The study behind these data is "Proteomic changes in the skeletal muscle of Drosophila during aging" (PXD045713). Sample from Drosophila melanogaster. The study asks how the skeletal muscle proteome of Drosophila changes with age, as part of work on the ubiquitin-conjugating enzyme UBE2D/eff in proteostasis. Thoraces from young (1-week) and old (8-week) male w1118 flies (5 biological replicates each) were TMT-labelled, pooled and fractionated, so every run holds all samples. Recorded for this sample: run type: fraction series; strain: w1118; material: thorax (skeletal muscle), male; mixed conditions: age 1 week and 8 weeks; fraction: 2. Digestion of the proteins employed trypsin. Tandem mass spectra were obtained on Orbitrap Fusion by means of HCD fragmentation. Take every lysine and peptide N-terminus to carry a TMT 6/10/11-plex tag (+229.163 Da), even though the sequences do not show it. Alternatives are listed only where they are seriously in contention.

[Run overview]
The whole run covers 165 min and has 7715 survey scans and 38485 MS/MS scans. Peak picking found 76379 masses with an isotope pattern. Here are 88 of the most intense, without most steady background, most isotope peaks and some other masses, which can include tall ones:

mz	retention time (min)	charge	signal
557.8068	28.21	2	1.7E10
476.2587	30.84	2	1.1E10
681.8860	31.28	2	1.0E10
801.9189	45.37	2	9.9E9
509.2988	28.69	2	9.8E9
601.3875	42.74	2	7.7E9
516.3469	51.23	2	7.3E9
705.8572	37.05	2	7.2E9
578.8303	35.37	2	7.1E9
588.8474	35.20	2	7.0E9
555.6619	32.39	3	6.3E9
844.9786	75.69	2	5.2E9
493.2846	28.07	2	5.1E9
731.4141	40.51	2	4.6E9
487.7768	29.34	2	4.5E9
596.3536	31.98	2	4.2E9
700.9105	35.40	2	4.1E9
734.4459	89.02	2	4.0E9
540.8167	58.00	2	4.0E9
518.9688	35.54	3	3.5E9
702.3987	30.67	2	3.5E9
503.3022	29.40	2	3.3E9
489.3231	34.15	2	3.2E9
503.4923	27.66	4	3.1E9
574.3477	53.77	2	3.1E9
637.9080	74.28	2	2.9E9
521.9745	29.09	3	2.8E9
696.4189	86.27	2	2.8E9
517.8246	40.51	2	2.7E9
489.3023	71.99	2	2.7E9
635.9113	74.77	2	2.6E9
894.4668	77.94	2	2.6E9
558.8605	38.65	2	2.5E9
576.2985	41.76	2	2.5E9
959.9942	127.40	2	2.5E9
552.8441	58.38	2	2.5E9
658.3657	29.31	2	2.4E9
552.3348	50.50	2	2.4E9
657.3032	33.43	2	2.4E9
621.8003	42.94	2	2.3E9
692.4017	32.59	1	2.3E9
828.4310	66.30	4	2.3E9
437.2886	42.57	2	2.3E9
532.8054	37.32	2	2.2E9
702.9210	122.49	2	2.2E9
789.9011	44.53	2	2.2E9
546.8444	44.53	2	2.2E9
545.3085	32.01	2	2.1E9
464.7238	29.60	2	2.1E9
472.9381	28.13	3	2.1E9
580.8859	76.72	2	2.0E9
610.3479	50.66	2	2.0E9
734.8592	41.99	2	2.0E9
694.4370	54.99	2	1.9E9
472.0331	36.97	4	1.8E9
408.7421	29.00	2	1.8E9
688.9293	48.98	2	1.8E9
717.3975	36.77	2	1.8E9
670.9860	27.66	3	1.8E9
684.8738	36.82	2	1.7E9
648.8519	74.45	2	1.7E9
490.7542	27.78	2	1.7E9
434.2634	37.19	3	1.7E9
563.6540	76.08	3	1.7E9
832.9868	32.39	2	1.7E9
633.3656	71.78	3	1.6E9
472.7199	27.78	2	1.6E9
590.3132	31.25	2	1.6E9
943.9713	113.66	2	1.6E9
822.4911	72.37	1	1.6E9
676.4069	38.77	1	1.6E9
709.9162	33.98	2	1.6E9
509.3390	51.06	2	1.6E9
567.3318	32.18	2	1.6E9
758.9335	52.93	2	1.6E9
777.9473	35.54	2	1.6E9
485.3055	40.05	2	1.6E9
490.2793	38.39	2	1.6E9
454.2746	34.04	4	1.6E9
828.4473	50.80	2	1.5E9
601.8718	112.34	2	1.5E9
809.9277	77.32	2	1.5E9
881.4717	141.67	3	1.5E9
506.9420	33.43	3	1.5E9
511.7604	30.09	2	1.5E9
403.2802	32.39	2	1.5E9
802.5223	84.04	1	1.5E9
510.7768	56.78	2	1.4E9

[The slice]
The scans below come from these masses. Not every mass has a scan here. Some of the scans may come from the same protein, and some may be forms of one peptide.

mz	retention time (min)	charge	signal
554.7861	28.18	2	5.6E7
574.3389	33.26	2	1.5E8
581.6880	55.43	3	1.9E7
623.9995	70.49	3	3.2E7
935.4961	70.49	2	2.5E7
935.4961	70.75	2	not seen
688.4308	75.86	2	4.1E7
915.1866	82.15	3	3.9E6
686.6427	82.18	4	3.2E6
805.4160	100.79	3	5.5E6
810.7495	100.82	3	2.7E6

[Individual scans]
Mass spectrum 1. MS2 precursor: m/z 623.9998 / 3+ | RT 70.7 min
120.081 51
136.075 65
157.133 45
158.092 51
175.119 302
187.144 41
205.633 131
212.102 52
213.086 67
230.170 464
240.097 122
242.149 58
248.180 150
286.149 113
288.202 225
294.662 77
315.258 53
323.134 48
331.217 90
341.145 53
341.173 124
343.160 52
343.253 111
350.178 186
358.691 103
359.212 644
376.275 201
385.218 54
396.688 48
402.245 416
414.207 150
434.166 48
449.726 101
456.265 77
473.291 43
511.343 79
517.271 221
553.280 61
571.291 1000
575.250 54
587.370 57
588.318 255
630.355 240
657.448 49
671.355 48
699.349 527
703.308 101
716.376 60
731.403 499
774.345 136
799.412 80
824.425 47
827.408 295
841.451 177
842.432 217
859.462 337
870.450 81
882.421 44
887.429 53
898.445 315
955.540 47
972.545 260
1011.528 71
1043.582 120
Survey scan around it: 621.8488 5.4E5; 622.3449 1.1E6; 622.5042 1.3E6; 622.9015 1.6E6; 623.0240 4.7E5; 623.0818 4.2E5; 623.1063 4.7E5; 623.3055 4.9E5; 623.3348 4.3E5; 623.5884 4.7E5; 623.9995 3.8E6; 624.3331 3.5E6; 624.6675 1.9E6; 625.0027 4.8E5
Peak labels:
* 175.119 = y1 +R
* 288.202 = y2 +I
* 402.245 = y3 +N
* 517.271 = y4 +D
* 630.355 = y5 +L
* 731.403 = y6 +T
* 859.462 = y7 +Q
* 972.545 = y8 +L
* 1043.582 = y9 +A
* 359.212 = b1 +E
* 456.265 = b2 +P
* 571.291 = b3 +D
* 699.349 = b4 +Q
* 827.408 = b5 +Q
* 898.445 = b6 +A
* 1011.528 = b7 +L
* 158.092 = y1-NH3
* 385.218 = y3-NH3
* 841.451 = y7-H2O
* 842.432 = y7-NH3
* 553.280 = b3-H2O
* 331.217 = a1
* 671.355 = a4
* 799.412 = a5
* 870.450 = a6
* 213.086 = PD internal
* 242.149 = LQ internal
* 341.145 = PDQ internal
* 343.160 = LDN internal
* 230.170 = whole tag
Assignment: EPDQQALQTLDNIR
P(correct): 99%
Protein: Stretchin-Mlck, isoform U (Strn-Mlck, A0A0B4KG35)

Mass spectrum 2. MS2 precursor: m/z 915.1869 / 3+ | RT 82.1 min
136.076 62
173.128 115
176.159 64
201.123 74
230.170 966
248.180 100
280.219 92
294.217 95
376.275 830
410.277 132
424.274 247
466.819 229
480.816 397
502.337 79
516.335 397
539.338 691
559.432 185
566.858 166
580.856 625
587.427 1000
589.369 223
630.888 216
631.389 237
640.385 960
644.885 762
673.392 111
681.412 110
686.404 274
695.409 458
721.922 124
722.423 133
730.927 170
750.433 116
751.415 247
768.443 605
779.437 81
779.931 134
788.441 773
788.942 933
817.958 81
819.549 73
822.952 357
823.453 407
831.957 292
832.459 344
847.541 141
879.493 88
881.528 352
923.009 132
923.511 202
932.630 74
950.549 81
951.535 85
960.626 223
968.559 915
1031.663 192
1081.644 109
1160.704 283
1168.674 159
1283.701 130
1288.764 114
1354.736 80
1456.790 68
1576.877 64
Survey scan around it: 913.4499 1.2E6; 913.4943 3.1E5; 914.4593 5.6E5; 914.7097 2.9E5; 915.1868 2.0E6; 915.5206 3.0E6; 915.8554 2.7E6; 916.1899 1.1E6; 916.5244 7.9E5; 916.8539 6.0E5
Peak labels:
* 376.275 = y1 +K
* 539.338 = y2 +Y
* 640.385 = y3 +T
* 768.443 = y4 +Q
* 881.528 = y5 +L
* 968.559 = y6 +S
* 1081.644 = y7 +I
* 1168.674 = y8 +S
* 1283.701 = y9 +D
* 1354.736 = y10 +A
* 587.427 = b1 +K
* 294.217 = b1 2+
* 847.541 = b3 +PY
* 424.274 = b3 2+
* 960.626 = b4 +L
* 480.816 = b4 2+
* 1031.663 = b5 +A
* 516.335 = b5 2+
* 1160.704 = b6 +E
* 580.856 = b6 2+
* 1288.764 = b7 +Q
* 644.885 = b7 2+
* 695.409 = b8 2+ +T
* 730.927 = b9 2+ +A
* 788.441 = b10 2+ +D
* 831.957 = b11 2+ +S
* 750.433 = y4-H2O
* 751.415 = y4-NH3
* 950.549 = y6-H2O
* 951.535 = y6-NH3
* 686.404 = b8-H2O 2+
* 721.922 = b9-H2O 2+
* 779.437 = b10-H2O 2+
* 779.931 = b10-NH3 2+
* 822.952 = b11-H2O 2+
* 879.493 = b12-H2O 2+
* 923.009 = b13-H2O 2+
* 559.432 = a1
* 819.549 = a3
* 932.630 = a4
* 173.128 = SI-CO internal
* 201.123 = SI internal
* 136.076 = Imm-Y
* 230.170 = whole tag
* 722.423 = b9-H2O 2+ iso1
* 788.942 = b10 2+ iso1
* 823.453 = b11-H2O 2+ iso1
* 832.459 = b11 2+ iso1
* 923.511 = b13-H2O 2+ iso1
Assignment: KPYLAEQTADSISLQTYK
P(correct): 99%
Protein: Stretchin-Mlck, isoform U (Strn-Mlck, A0A0B4KG35)

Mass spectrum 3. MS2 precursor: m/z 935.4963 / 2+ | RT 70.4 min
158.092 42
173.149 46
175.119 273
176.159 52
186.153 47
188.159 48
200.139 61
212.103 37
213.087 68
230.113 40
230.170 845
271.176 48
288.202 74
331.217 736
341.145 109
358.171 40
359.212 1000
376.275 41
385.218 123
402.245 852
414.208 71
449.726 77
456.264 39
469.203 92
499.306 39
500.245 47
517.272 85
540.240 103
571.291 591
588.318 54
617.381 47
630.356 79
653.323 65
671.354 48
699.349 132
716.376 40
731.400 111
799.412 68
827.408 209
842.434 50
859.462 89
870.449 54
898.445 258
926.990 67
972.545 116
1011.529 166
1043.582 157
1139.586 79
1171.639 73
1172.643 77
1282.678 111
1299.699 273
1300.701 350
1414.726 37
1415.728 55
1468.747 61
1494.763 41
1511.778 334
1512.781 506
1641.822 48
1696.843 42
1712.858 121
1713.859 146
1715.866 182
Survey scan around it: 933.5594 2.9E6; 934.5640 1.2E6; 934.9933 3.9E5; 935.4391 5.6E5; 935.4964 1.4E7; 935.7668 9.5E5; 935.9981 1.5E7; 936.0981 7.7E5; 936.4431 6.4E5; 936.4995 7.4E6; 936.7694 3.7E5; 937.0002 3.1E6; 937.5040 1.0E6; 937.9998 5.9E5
Same neutral mass as scan 1, in a different charge state and at about the same time. Recurring here: that scan's y2, y3, y4, y5, y6, y7, y8 and y9.
Peak labels:
* 175.119 = y1 +R
* 288.202 = y2 +I
* 402.245 = y3 +N
* 517.272 = y4 +D
* 630.356 = y5 +L
* 731.400 = y6 +T
* 859.462 = y7 +Q
* 972.545 = y8 +L
* 1043.582 = y9 +A
* 1171.639 = y10 +Q
* 1299.699 = y11 +Q
* 1414.726 = y12 +D
* 1511.778 = y13 +P
* 359.212 = b1 +E
* 456.264 = b2 +P
* 571.291 = b3 +D
* 699.349 = b4 +Q
* 827.408 = b5 +Q
* 898.445 = b6 +A
* 1011.529 = b7 +L
* 1139.586 = b8 +Q
* 1468.747 = b11 +TLD
* 158.092 = y1-NH3
* 271.176 = y2-NH3
* 385.218 = y3-NH3
* 500.245 = y4-NH3
* 842.434 = y7-NH3
* 1282.678 = y11-NH3
* 1494.763 = y13-NH3
* 331.217 = a1
* 671.354 = a4
* 799.412 = a5
* 870.449 = a6
* 926.990 = parent-NH3 2+
* 212.103 = QT-H2O internal
* 213.087 = PD internal
* 230.113 = QT internal
* 341.145 = PDQ internal
* 469.203 = PDQQ internal
* 540.240 = PDQQA internal
* 653.323 = PDQQAL internal
* 230.170 = whole tag
* 1172.643 = y10 iso1
* 1300.701 = y11 iso1
* 1415.728 = y12 iso1
* 1512.781 = y13 iso1
Assignment: EPDQQALQTLDNIR
P(correct): 99%
Protein: Stretchin-Mlck, isoform U (Strn-Mlck, A0A0B4KG35)

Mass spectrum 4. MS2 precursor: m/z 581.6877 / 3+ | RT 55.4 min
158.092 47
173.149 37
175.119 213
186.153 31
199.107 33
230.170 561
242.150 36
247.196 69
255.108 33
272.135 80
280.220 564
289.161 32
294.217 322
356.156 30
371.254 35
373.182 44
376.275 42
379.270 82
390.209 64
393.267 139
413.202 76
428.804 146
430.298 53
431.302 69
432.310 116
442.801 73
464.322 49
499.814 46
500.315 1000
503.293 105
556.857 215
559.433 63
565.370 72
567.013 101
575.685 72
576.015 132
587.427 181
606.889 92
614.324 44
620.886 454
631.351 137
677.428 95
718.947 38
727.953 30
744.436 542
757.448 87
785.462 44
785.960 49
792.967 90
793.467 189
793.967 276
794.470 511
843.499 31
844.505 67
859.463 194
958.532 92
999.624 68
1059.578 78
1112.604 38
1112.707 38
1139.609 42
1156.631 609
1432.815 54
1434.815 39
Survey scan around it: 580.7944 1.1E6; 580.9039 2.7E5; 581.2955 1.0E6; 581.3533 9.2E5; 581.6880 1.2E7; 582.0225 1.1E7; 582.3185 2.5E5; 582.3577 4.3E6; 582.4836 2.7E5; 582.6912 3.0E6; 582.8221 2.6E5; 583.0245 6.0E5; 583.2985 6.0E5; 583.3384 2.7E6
Peak labels:
* 175.119 = y1 +R
* 289.161 = y2 +N
* 390.209 = y3 +T
* 503.293 = y4 +L
* 631.351 = y5 +Q
* 744.436 = y6 +I
* 859.463 = y7 +D
* 958.532 = y8 +V
* 1059.578 = y9 +T
* 1156.631 = y10 +P
* 587.427 = b1 +K
* 294.217 = b1 2+
* 393.267 = b3 2+ +PT
* 442.801 = b4 2+ +V
* 999.624 = b5 +D
* 500.315 = b5 2+
* 1112.707 = b6 +I
* 556.857 = b6 2+
* 620.886 = b7 2+ +Q
* 677.428 = b8 2+ +L
* 727.953 = b9 2+ +T
* 158.092 = y1-NH3
* 272.135 = y2-NH3
* 373.182 = y3-NH3
* 614.324 = y5-NH3
* 1139.609 = y10-NH3
* 718.947 = b9-H2O 2+
* 559.433 = a1
* 575.685 = parent-H2O 3+
* 576.015 = parent-NH3 3+
* 199.107 = PT internal
* 242.150 = IQ internal
* 413.202 = PTVD internal
* 230.170 = whole tag
Assignment: KPTVDIQLTNR
P(correct): 99%
Protein: Stretchin-Mlck, isoform U (Strn-Mlck, A0A0B4KG35)

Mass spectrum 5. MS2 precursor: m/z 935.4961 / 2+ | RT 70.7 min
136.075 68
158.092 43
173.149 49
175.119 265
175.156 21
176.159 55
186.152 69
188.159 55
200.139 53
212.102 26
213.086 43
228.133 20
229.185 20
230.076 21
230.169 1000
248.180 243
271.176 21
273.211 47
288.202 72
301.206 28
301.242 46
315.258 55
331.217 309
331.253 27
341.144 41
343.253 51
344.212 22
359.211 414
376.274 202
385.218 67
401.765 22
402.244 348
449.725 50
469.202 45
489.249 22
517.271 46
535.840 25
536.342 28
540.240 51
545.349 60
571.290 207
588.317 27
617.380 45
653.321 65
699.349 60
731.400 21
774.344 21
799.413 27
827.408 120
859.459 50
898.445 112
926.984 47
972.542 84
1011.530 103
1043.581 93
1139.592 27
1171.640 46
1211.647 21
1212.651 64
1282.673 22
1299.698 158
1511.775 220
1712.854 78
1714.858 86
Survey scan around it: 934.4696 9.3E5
The same neutral mass as scan 1, at another charge and at about the same time. Shared peaks include that scan's y1, y2, y3, y4, y6, y7, y8 and y9.
Peak labels:
* 175.119 = y1 +R
* 288.202 = y2 +I
* 402.244 = y3 +N
* 517.271 = y4 +D
* 731.400 = y6 +TL
* 859.459 = y7 +Q
* 972.542 = y8 +L
* 1043.581 = y9 +A
* 1171.640 = y10 +Q
* 1299.698 = y11 +Q
* 1511.775 = y13 +PD
* 359.211 = b1 +E
* 571.290 = b3 +PD
* 699.349 = b4 +Q
* 827.408 = b5 +Q
* 898.445 = b6 +A
* 1011.530 = b7 +L
* 1139.592 = b8 +Q
* 158.092 = y1-NH3
* 271.176 = y2-NH3
* 385.218 = y3-NH3
* 1282.673 = y11-NH3
* 331.217 = a1
* 799.413 = a5
* 926.984 = parent-NH3 2+
* 200.139 = NI-CO internal
* 213.086 = PD internal
* 228.133 = NI internal
* 230.076 = DN internal
* 341.144 = PDQ internal
* 469.202 = PDQQ internal
* 540.240 = PDQQA internal
* 653.321 = PDQQAL internal
* 230.169 = whole tag
Assignment: EPDQQALQTLDNIR
P(correct): 99%
Protein: Stretchin-Mlck, isoform U (Strn-Mlck, A0A0B4KG35)

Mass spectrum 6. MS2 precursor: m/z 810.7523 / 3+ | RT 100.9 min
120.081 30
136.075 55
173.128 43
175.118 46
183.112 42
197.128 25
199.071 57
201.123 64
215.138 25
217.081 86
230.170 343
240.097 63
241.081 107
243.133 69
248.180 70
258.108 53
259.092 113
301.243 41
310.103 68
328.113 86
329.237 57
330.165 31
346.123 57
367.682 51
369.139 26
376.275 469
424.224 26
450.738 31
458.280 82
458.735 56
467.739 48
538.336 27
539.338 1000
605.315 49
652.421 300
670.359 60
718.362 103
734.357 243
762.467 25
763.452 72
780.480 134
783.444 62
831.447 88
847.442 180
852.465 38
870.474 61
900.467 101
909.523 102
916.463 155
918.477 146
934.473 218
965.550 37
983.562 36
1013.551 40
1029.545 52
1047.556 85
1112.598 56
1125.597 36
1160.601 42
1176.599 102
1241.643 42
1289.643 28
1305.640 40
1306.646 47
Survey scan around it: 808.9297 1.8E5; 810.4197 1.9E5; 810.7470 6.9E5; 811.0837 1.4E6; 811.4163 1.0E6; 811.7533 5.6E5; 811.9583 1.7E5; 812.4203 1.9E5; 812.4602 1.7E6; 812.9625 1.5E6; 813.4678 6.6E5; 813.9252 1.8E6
Peak labels:
* 376.275 = y1 +K
* 539.338 = y2 +Y
* 652.421 = y3 +I
* 780.480 = y4 +Q
* 909.523 = y5 +E
* 1125.597 = y7 +SE
* 329.237 = b1 +V
* 458.280 = b2 +E
* 605.315 = b3 +M[Oxidation]
* 734.357 = b4 +E
* 847.442 = b5 +L
* 934.473 = b6 +S
* 1047.556 = b7 +L
* 1176.599 = b8 +E
* 1305.640 = b9 +E
* 762.467 = y4-H2O
* 763.452 = y4-NH3
* 670.359 = b4-CH4SO
* 783.444 = b5-CH4SO
* 870.474 = b6-CH4SO
* 916.463 = b6-H2O
* 983.562 = b7-CH4SO
* 1029.545 = b7-H2O
* 1112.598 = b8-CH4SO
* 1241.643 = b9-CH4SO
* 301.243 = a1
* 173.128 = LS-CO internal
* 183.112 = LS-H2O internal
* 199.071 = ES-H2O internal
* 201.123 = LS internal
* 215.138 = EL-CO internal
* 217.081 = ES internal
* 240.097 = EQ-H2O internal
* 241.081 = EE-H2O internal
* 243.133 = EL internal
* 258.108 = EQ internal
* 259.092 = EE internal
* 328.113 = EES-H2O internal
* 330.165 = ELS internal
* 346.123 = EES internal
* 136.075 = Imm-Y
* 230.170 = whole tag
* 1306.646 = b9 iso1
Assignment: VEM[Oxidation]ELSLEESEEQIYK
P(correct): 99%
Protein: Stretchin-Mlck, isoform U (Strn-Mlck, A0A0B4KG35)

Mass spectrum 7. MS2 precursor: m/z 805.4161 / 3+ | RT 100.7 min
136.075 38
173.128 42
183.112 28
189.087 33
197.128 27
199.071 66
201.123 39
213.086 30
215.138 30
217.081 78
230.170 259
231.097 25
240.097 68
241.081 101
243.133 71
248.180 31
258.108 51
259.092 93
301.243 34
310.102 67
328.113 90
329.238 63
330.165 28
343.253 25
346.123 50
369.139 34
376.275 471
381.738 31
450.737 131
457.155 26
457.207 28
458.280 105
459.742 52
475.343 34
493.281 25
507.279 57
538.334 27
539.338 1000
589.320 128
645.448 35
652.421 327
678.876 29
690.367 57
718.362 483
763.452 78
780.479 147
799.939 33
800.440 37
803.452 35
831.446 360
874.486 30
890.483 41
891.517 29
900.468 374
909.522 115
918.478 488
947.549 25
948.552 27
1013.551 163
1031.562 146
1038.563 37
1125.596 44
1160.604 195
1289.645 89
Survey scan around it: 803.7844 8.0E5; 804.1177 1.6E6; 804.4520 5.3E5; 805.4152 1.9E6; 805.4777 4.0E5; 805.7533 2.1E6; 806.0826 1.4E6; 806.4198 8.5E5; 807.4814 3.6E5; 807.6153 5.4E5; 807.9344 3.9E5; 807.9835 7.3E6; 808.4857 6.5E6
Relative to scan 6, the neutral mass is about 16.01 Da lighter. Shared peaks include scan 6's b1, b2, y1, y2, y3, y4, y5 and y7. Shifted by that mass: that scan's b3 to 589.320, b4 to 718.362, b5 to 831.446, b6 to 918.478, b7 to 1031.562.
Peak labels:
* 376.275 = y1 +K
* 539.338 = y2 +Y
* 652.421 = y3 +I
* 780.479 = y4 +Q
* 909.522 = y5 +E
* 1038.563 = y6 +E
* 1125.596 = y7 +S
* 329.238 = b1 +V
* 458.280 = b2 +E
* 589.320 = b3 +M
* 718.362 = b4 +E
* 831.446 = b5 +L
* 918.478 = b6 +S
* 1031.562 = b7 +L
* 1160.604 = b8 +E
* 1289.645 = b9 +E
* 763.452 = y4-NH3
* 891.517 = y5-H2O
* 900.468 = b6-H2O
* 1013.551 = b7-H2O
* 301.243 = a1
* 690.367 = a4
* 803.452 = a5
* 890.483 = a6
* 173.128 = LS-CO internal
* 183.112 = LS-H2O internal
* 189.087 = ES-CO internal
* 199.071 = ES-H2O internal
* 201.123 = LS internal
* 215.138 = EL-CO internal
* 217.081 = ES internal
* 231.097 = EE-CO internal
* 240.097 = EQ-H2O internal
* 241.081 = EE-H2O internal
* 243.133 = EL internal
* 258.108 = EQ internal
* 259.092 = EE internal
* 328.113 = EES-H2O internal
* 330.165 = ELS internal
* 346.123 = EES internal
* 136.075 = Imm-Y
* 230.170 = whole tag
Assignment: VEMELSLEESEEQIYK
P(correct): 99%
Protein: Stretchin-Mlck, isoform U (Strn-Mlck, A0A0B4KG35)

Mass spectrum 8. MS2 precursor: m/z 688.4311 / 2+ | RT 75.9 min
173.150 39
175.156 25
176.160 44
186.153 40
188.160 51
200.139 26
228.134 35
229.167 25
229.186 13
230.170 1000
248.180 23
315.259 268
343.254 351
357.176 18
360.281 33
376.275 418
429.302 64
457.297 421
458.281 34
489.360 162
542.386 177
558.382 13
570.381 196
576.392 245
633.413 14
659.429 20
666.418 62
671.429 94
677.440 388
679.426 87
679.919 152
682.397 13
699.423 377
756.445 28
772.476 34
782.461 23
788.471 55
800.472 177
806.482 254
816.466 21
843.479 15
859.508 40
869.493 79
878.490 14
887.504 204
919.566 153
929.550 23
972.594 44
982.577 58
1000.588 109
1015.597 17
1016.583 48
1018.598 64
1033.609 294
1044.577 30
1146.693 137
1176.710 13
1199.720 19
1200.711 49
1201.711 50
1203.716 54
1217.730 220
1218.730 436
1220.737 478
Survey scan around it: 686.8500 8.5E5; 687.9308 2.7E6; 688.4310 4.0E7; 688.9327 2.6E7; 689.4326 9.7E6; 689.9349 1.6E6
Peak labels:
* 376.275 = y1 +K
* 489.360 = y2 +L
* 576.392 = y3 +S
* 677.440 = y4 +T
* 806.482 = y5 +E
* 919.566 = y6 +L
* 1033.609 = y7 +N
* 343.254 = b1 +L
* 457.297 = b2 +N
* 570.381 = b3 +L
* 699.423 = b4 +E
* 800.472 = b5 +T
* 887.504 = b6 +S
* 1000.588 = b7 +L
* 558.382 = y3-H2O
* 659.429 = y4-H2O
* 788.471 = y5-H2O
* 1015.597 = y7-H2O
* 1016.583 = y7-NH3
* 682.397 = b4-NH3
* 782.461 = b5-H2O
* 869.493 = b6-H2O
* 982.577 = b7-H2O
* 315.259 = a1
* 429.302 = a2
* 542.386 = a3
* 671.429 = a4
* 772.476 = a5
* 859.508 = a6
* 972.594 = a7
* 679.426 = parent-H2O 2+
* 679.919 = parent-NH3 2+
* 200.139 = NL-CO internal
* 228.134 = NL internal
* 357.176 = NLE internal
* 230.170 = whole tag
Assignment: LNLETSLK
P(correct): 99%
Protein: Stretchin-Mlck, isoform U (Strn-Mlck, A0A0B4KG35)

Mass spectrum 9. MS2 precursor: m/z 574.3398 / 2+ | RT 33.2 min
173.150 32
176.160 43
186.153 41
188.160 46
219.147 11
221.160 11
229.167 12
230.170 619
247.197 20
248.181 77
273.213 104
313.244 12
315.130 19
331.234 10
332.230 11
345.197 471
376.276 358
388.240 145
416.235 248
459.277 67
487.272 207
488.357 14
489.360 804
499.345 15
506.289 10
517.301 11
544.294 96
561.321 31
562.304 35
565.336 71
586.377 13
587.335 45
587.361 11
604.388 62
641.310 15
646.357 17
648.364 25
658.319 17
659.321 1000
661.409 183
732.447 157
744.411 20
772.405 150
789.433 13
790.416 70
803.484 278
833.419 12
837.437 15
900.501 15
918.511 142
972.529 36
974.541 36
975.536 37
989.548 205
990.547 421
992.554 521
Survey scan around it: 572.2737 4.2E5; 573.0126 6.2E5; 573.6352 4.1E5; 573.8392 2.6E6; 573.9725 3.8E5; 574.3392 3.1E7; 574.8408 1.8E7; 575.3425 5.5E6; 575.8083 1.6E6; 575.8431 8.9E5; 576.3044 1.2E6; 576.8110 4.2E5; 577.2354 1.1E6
Peak labels:
* 376.276 = y1 +K
* 489.360 = y2 +I
* 604.388 = y3 +D
* 661.409 = y4 +G
* 732.447 = y5 +A
* 803.484 = y6 +A
* 345.197 = b1 +D
* 416.235 = b2 +A
* 487.272 = b3 +A
* 544.294 = b4 +G
* 659.321 = b5 +D
* 772.405 = b6 +I
* 586.377 = y3-H2O
* 587.361 = y3-NH3
* 641.310 = b5-H2O
* 388.240 = a2
* 459.277 = a3
* 744.411 = a6
* 565.336 = parent-H2O 2+
* 315.130 = AAGD internal
* 230.170 = whole tag
Assignment: DAAGDIK
P(correct): 99%
Protein: Stretchin-Mlck, isoform U (Strn-Mlck, A0A0B4KG35)

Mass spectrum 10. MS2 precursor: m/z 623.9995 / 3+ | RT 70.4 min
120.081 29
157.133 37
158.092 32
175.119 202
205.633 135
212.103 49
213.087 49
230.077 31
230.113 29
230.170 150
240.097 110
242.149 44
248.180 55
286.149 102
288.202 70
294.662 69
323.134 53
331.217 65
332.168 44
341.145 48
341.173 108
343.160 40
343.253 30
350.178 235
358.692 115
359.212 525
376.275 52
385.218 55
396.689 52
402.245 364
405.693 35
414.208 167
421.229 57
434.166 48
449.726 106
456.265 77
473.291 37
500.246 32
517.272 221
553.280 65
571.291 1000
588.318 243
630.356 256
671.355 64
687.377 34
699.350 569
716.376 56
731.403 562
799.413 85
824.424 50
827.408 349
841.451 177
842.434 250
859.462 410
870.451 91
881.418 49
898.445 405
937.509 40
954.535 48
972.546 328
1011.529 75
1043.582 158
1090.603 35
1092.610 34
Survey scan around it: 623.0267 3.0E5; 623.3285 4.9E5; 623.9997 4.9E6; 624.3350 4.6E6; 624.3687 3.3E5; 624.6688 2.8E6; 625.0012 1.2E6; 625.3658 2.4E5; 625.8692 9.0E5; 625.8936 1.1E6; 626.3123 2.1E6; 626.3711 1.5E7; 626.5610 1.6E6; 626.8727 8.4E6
The same precursor as scan 1 and at about the same time. The peaks in common include scan 1's y2, y3, y4, y5, y6, y7, y8 and y9.
Peak labels:
* 175.119 = y1 +R
* 288.202 = y2 +I
* 402.245 = y3 +N
* 517.272 = y4 +D
* 630.356 = y5 +L
* 731.403 = y6 +T
* 859.462 = y7 +Q
* 972.546 = y8 +L
* 1043.582 = y9 +A
* 359.212 = b1 +E
* 456.265 = b2 +P
* 571.291 = b3 +D
* 699.350 = b4 +Q
* 827.408 = b5 +Q
* 898.445 = b6 +A
* 1011.529 = b7 +L
* 158.092 = y1-NH3
* 385.218 = y3-NH3
* 500.246 = y4-NH3
* 841.451 = y7-H2O
* 842.434 = y7-NH3
* 421.229 = y7-H2O 2+
* 954.535 = y8-H2O
* 553.280 = b3-H2O
* 881.418 = b6-NH3
* 331.217 = a1
* 671.355 = a4
* 799.413 = a5
* 870.451 = a6
* 212.103 = QT-H2O internal
* 213.087 = PD internal
* 230.077 = DN internal
* 230.113 = QT internal
* 242.149 = LQ internal
* 341.145 = PDQ internal
* 343.160 = LDN internal
* 230.170 = whole tag
Assignment: EPDQQALQTLDNIR
P(correct): 99%
Protein: Stretchin-Mlck, isoform U (Strn-Mlck, A0A0B4KG35)

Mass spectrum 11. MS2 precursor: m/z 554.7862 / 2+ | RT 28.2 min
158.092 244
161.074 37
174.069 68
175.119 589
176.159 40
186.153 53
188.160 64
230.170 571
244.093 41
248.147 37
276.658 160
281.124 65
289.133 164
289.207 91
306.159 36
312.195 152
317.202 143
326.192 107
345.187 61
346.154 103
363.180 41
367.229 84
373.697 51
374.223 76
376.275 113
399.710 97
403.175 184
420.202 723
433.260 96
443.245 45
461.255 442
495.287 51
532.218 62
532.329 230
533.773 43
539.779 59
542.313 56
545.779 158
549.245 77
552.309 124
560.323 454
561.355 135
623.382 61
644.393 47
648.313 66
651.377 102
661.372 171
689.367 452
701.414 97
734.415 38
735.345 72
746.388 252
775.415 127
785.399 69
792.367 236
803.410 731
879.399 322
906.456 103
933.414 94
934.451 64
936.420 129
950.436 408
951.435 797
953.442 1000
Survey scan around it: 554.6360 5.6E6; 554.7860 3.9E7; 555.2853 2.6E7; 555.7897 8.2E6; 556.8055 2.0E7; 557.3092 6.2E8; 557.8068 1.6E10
Peak labels:
* 175.119 = y1 +R
* 306.159 = y2 +M
* 363.180 = y3 +G
* 420.202 = y4 +G
* 549.245 = y5 +E
* 648.313 = y6 +V
* 735.345 = y7 +S
* 792.367 = y8 +G
* 317.202 = b1 +S
* 374.223 = b2 +G
* 461.255 = b3 +S
* 560.323 = b4 +V
* 689.367 = b5 +E
* 746.388 = b6 +G
* 803.410 = b7 +G
* 934.451 = b8 +M
* 158.092 = y1-NH3
* 289.133 = y2-NH3
* 346.154 = y3-NH3
* 403.175 = y4-NH3
* 532.218 = y5-NH3
* 443.245 = b3-H2O
* 542.313 = b4-H2O
* 785.399 = b7-H2O
* 289.207 = a1
* 433.260 = a3
* 532.329 = a4
* 661.372 = a5
* 775.415 = a7
* 906.456 = a8
* 545.779 = parent-H2O 2+
* 244.093 = EGG internal
* 230.170 = whole tag
Assignment: SGSVEGGMR
P(correct): 99%
Protein: Stretchin-Mlck, isoform U (Strn-Mlck, A0A0B4KG35)

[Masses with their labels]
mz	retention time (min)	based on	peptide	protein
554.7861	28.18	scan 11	SGSVEGGMR	Strn-Mlck
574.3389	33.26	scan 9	DAAGDIK	Strn-Mlck
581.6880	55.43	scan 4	KPTVDIQLTNR	Strn-Mlck
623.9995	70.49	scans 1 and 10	EPDQQALQTLDNIR	Strn-Mlck
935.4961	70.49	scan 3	EPDQQALQTLDNIR	Strn-Mlck
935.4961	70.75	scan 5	EPDQQALQTLDNIR	Strn-Mlck
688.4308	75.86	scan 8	LNLETSLK	Strn-Mlck
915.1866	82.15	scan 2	KPYLAEQTADSISLQTYK	Strn-Mlck
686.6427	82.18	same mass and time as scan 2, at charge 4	KPYLAEQTADSISLQTYK	Strn-Mlck
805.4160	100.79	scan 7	VEMELSLEESEEQIYK	Strn-Mlck
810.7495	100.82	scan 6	VEM[Oxidation]ELSLEESEEQIYK	Strn-Mlck

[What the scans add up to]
- Scans 1, 2, 3, 4, 5, 6, 7, 8, 9, 10 and 11: 7 peptides of Stretchin-Mlck, isoform U (Strn-Mlck, A0A0B4KG35). These scans cover residues 1244-1259, 1327-1335, 1496-1509, 2614-2620, 5264-5281, 5299-5309 and 5539-5546 of its 8255 residues.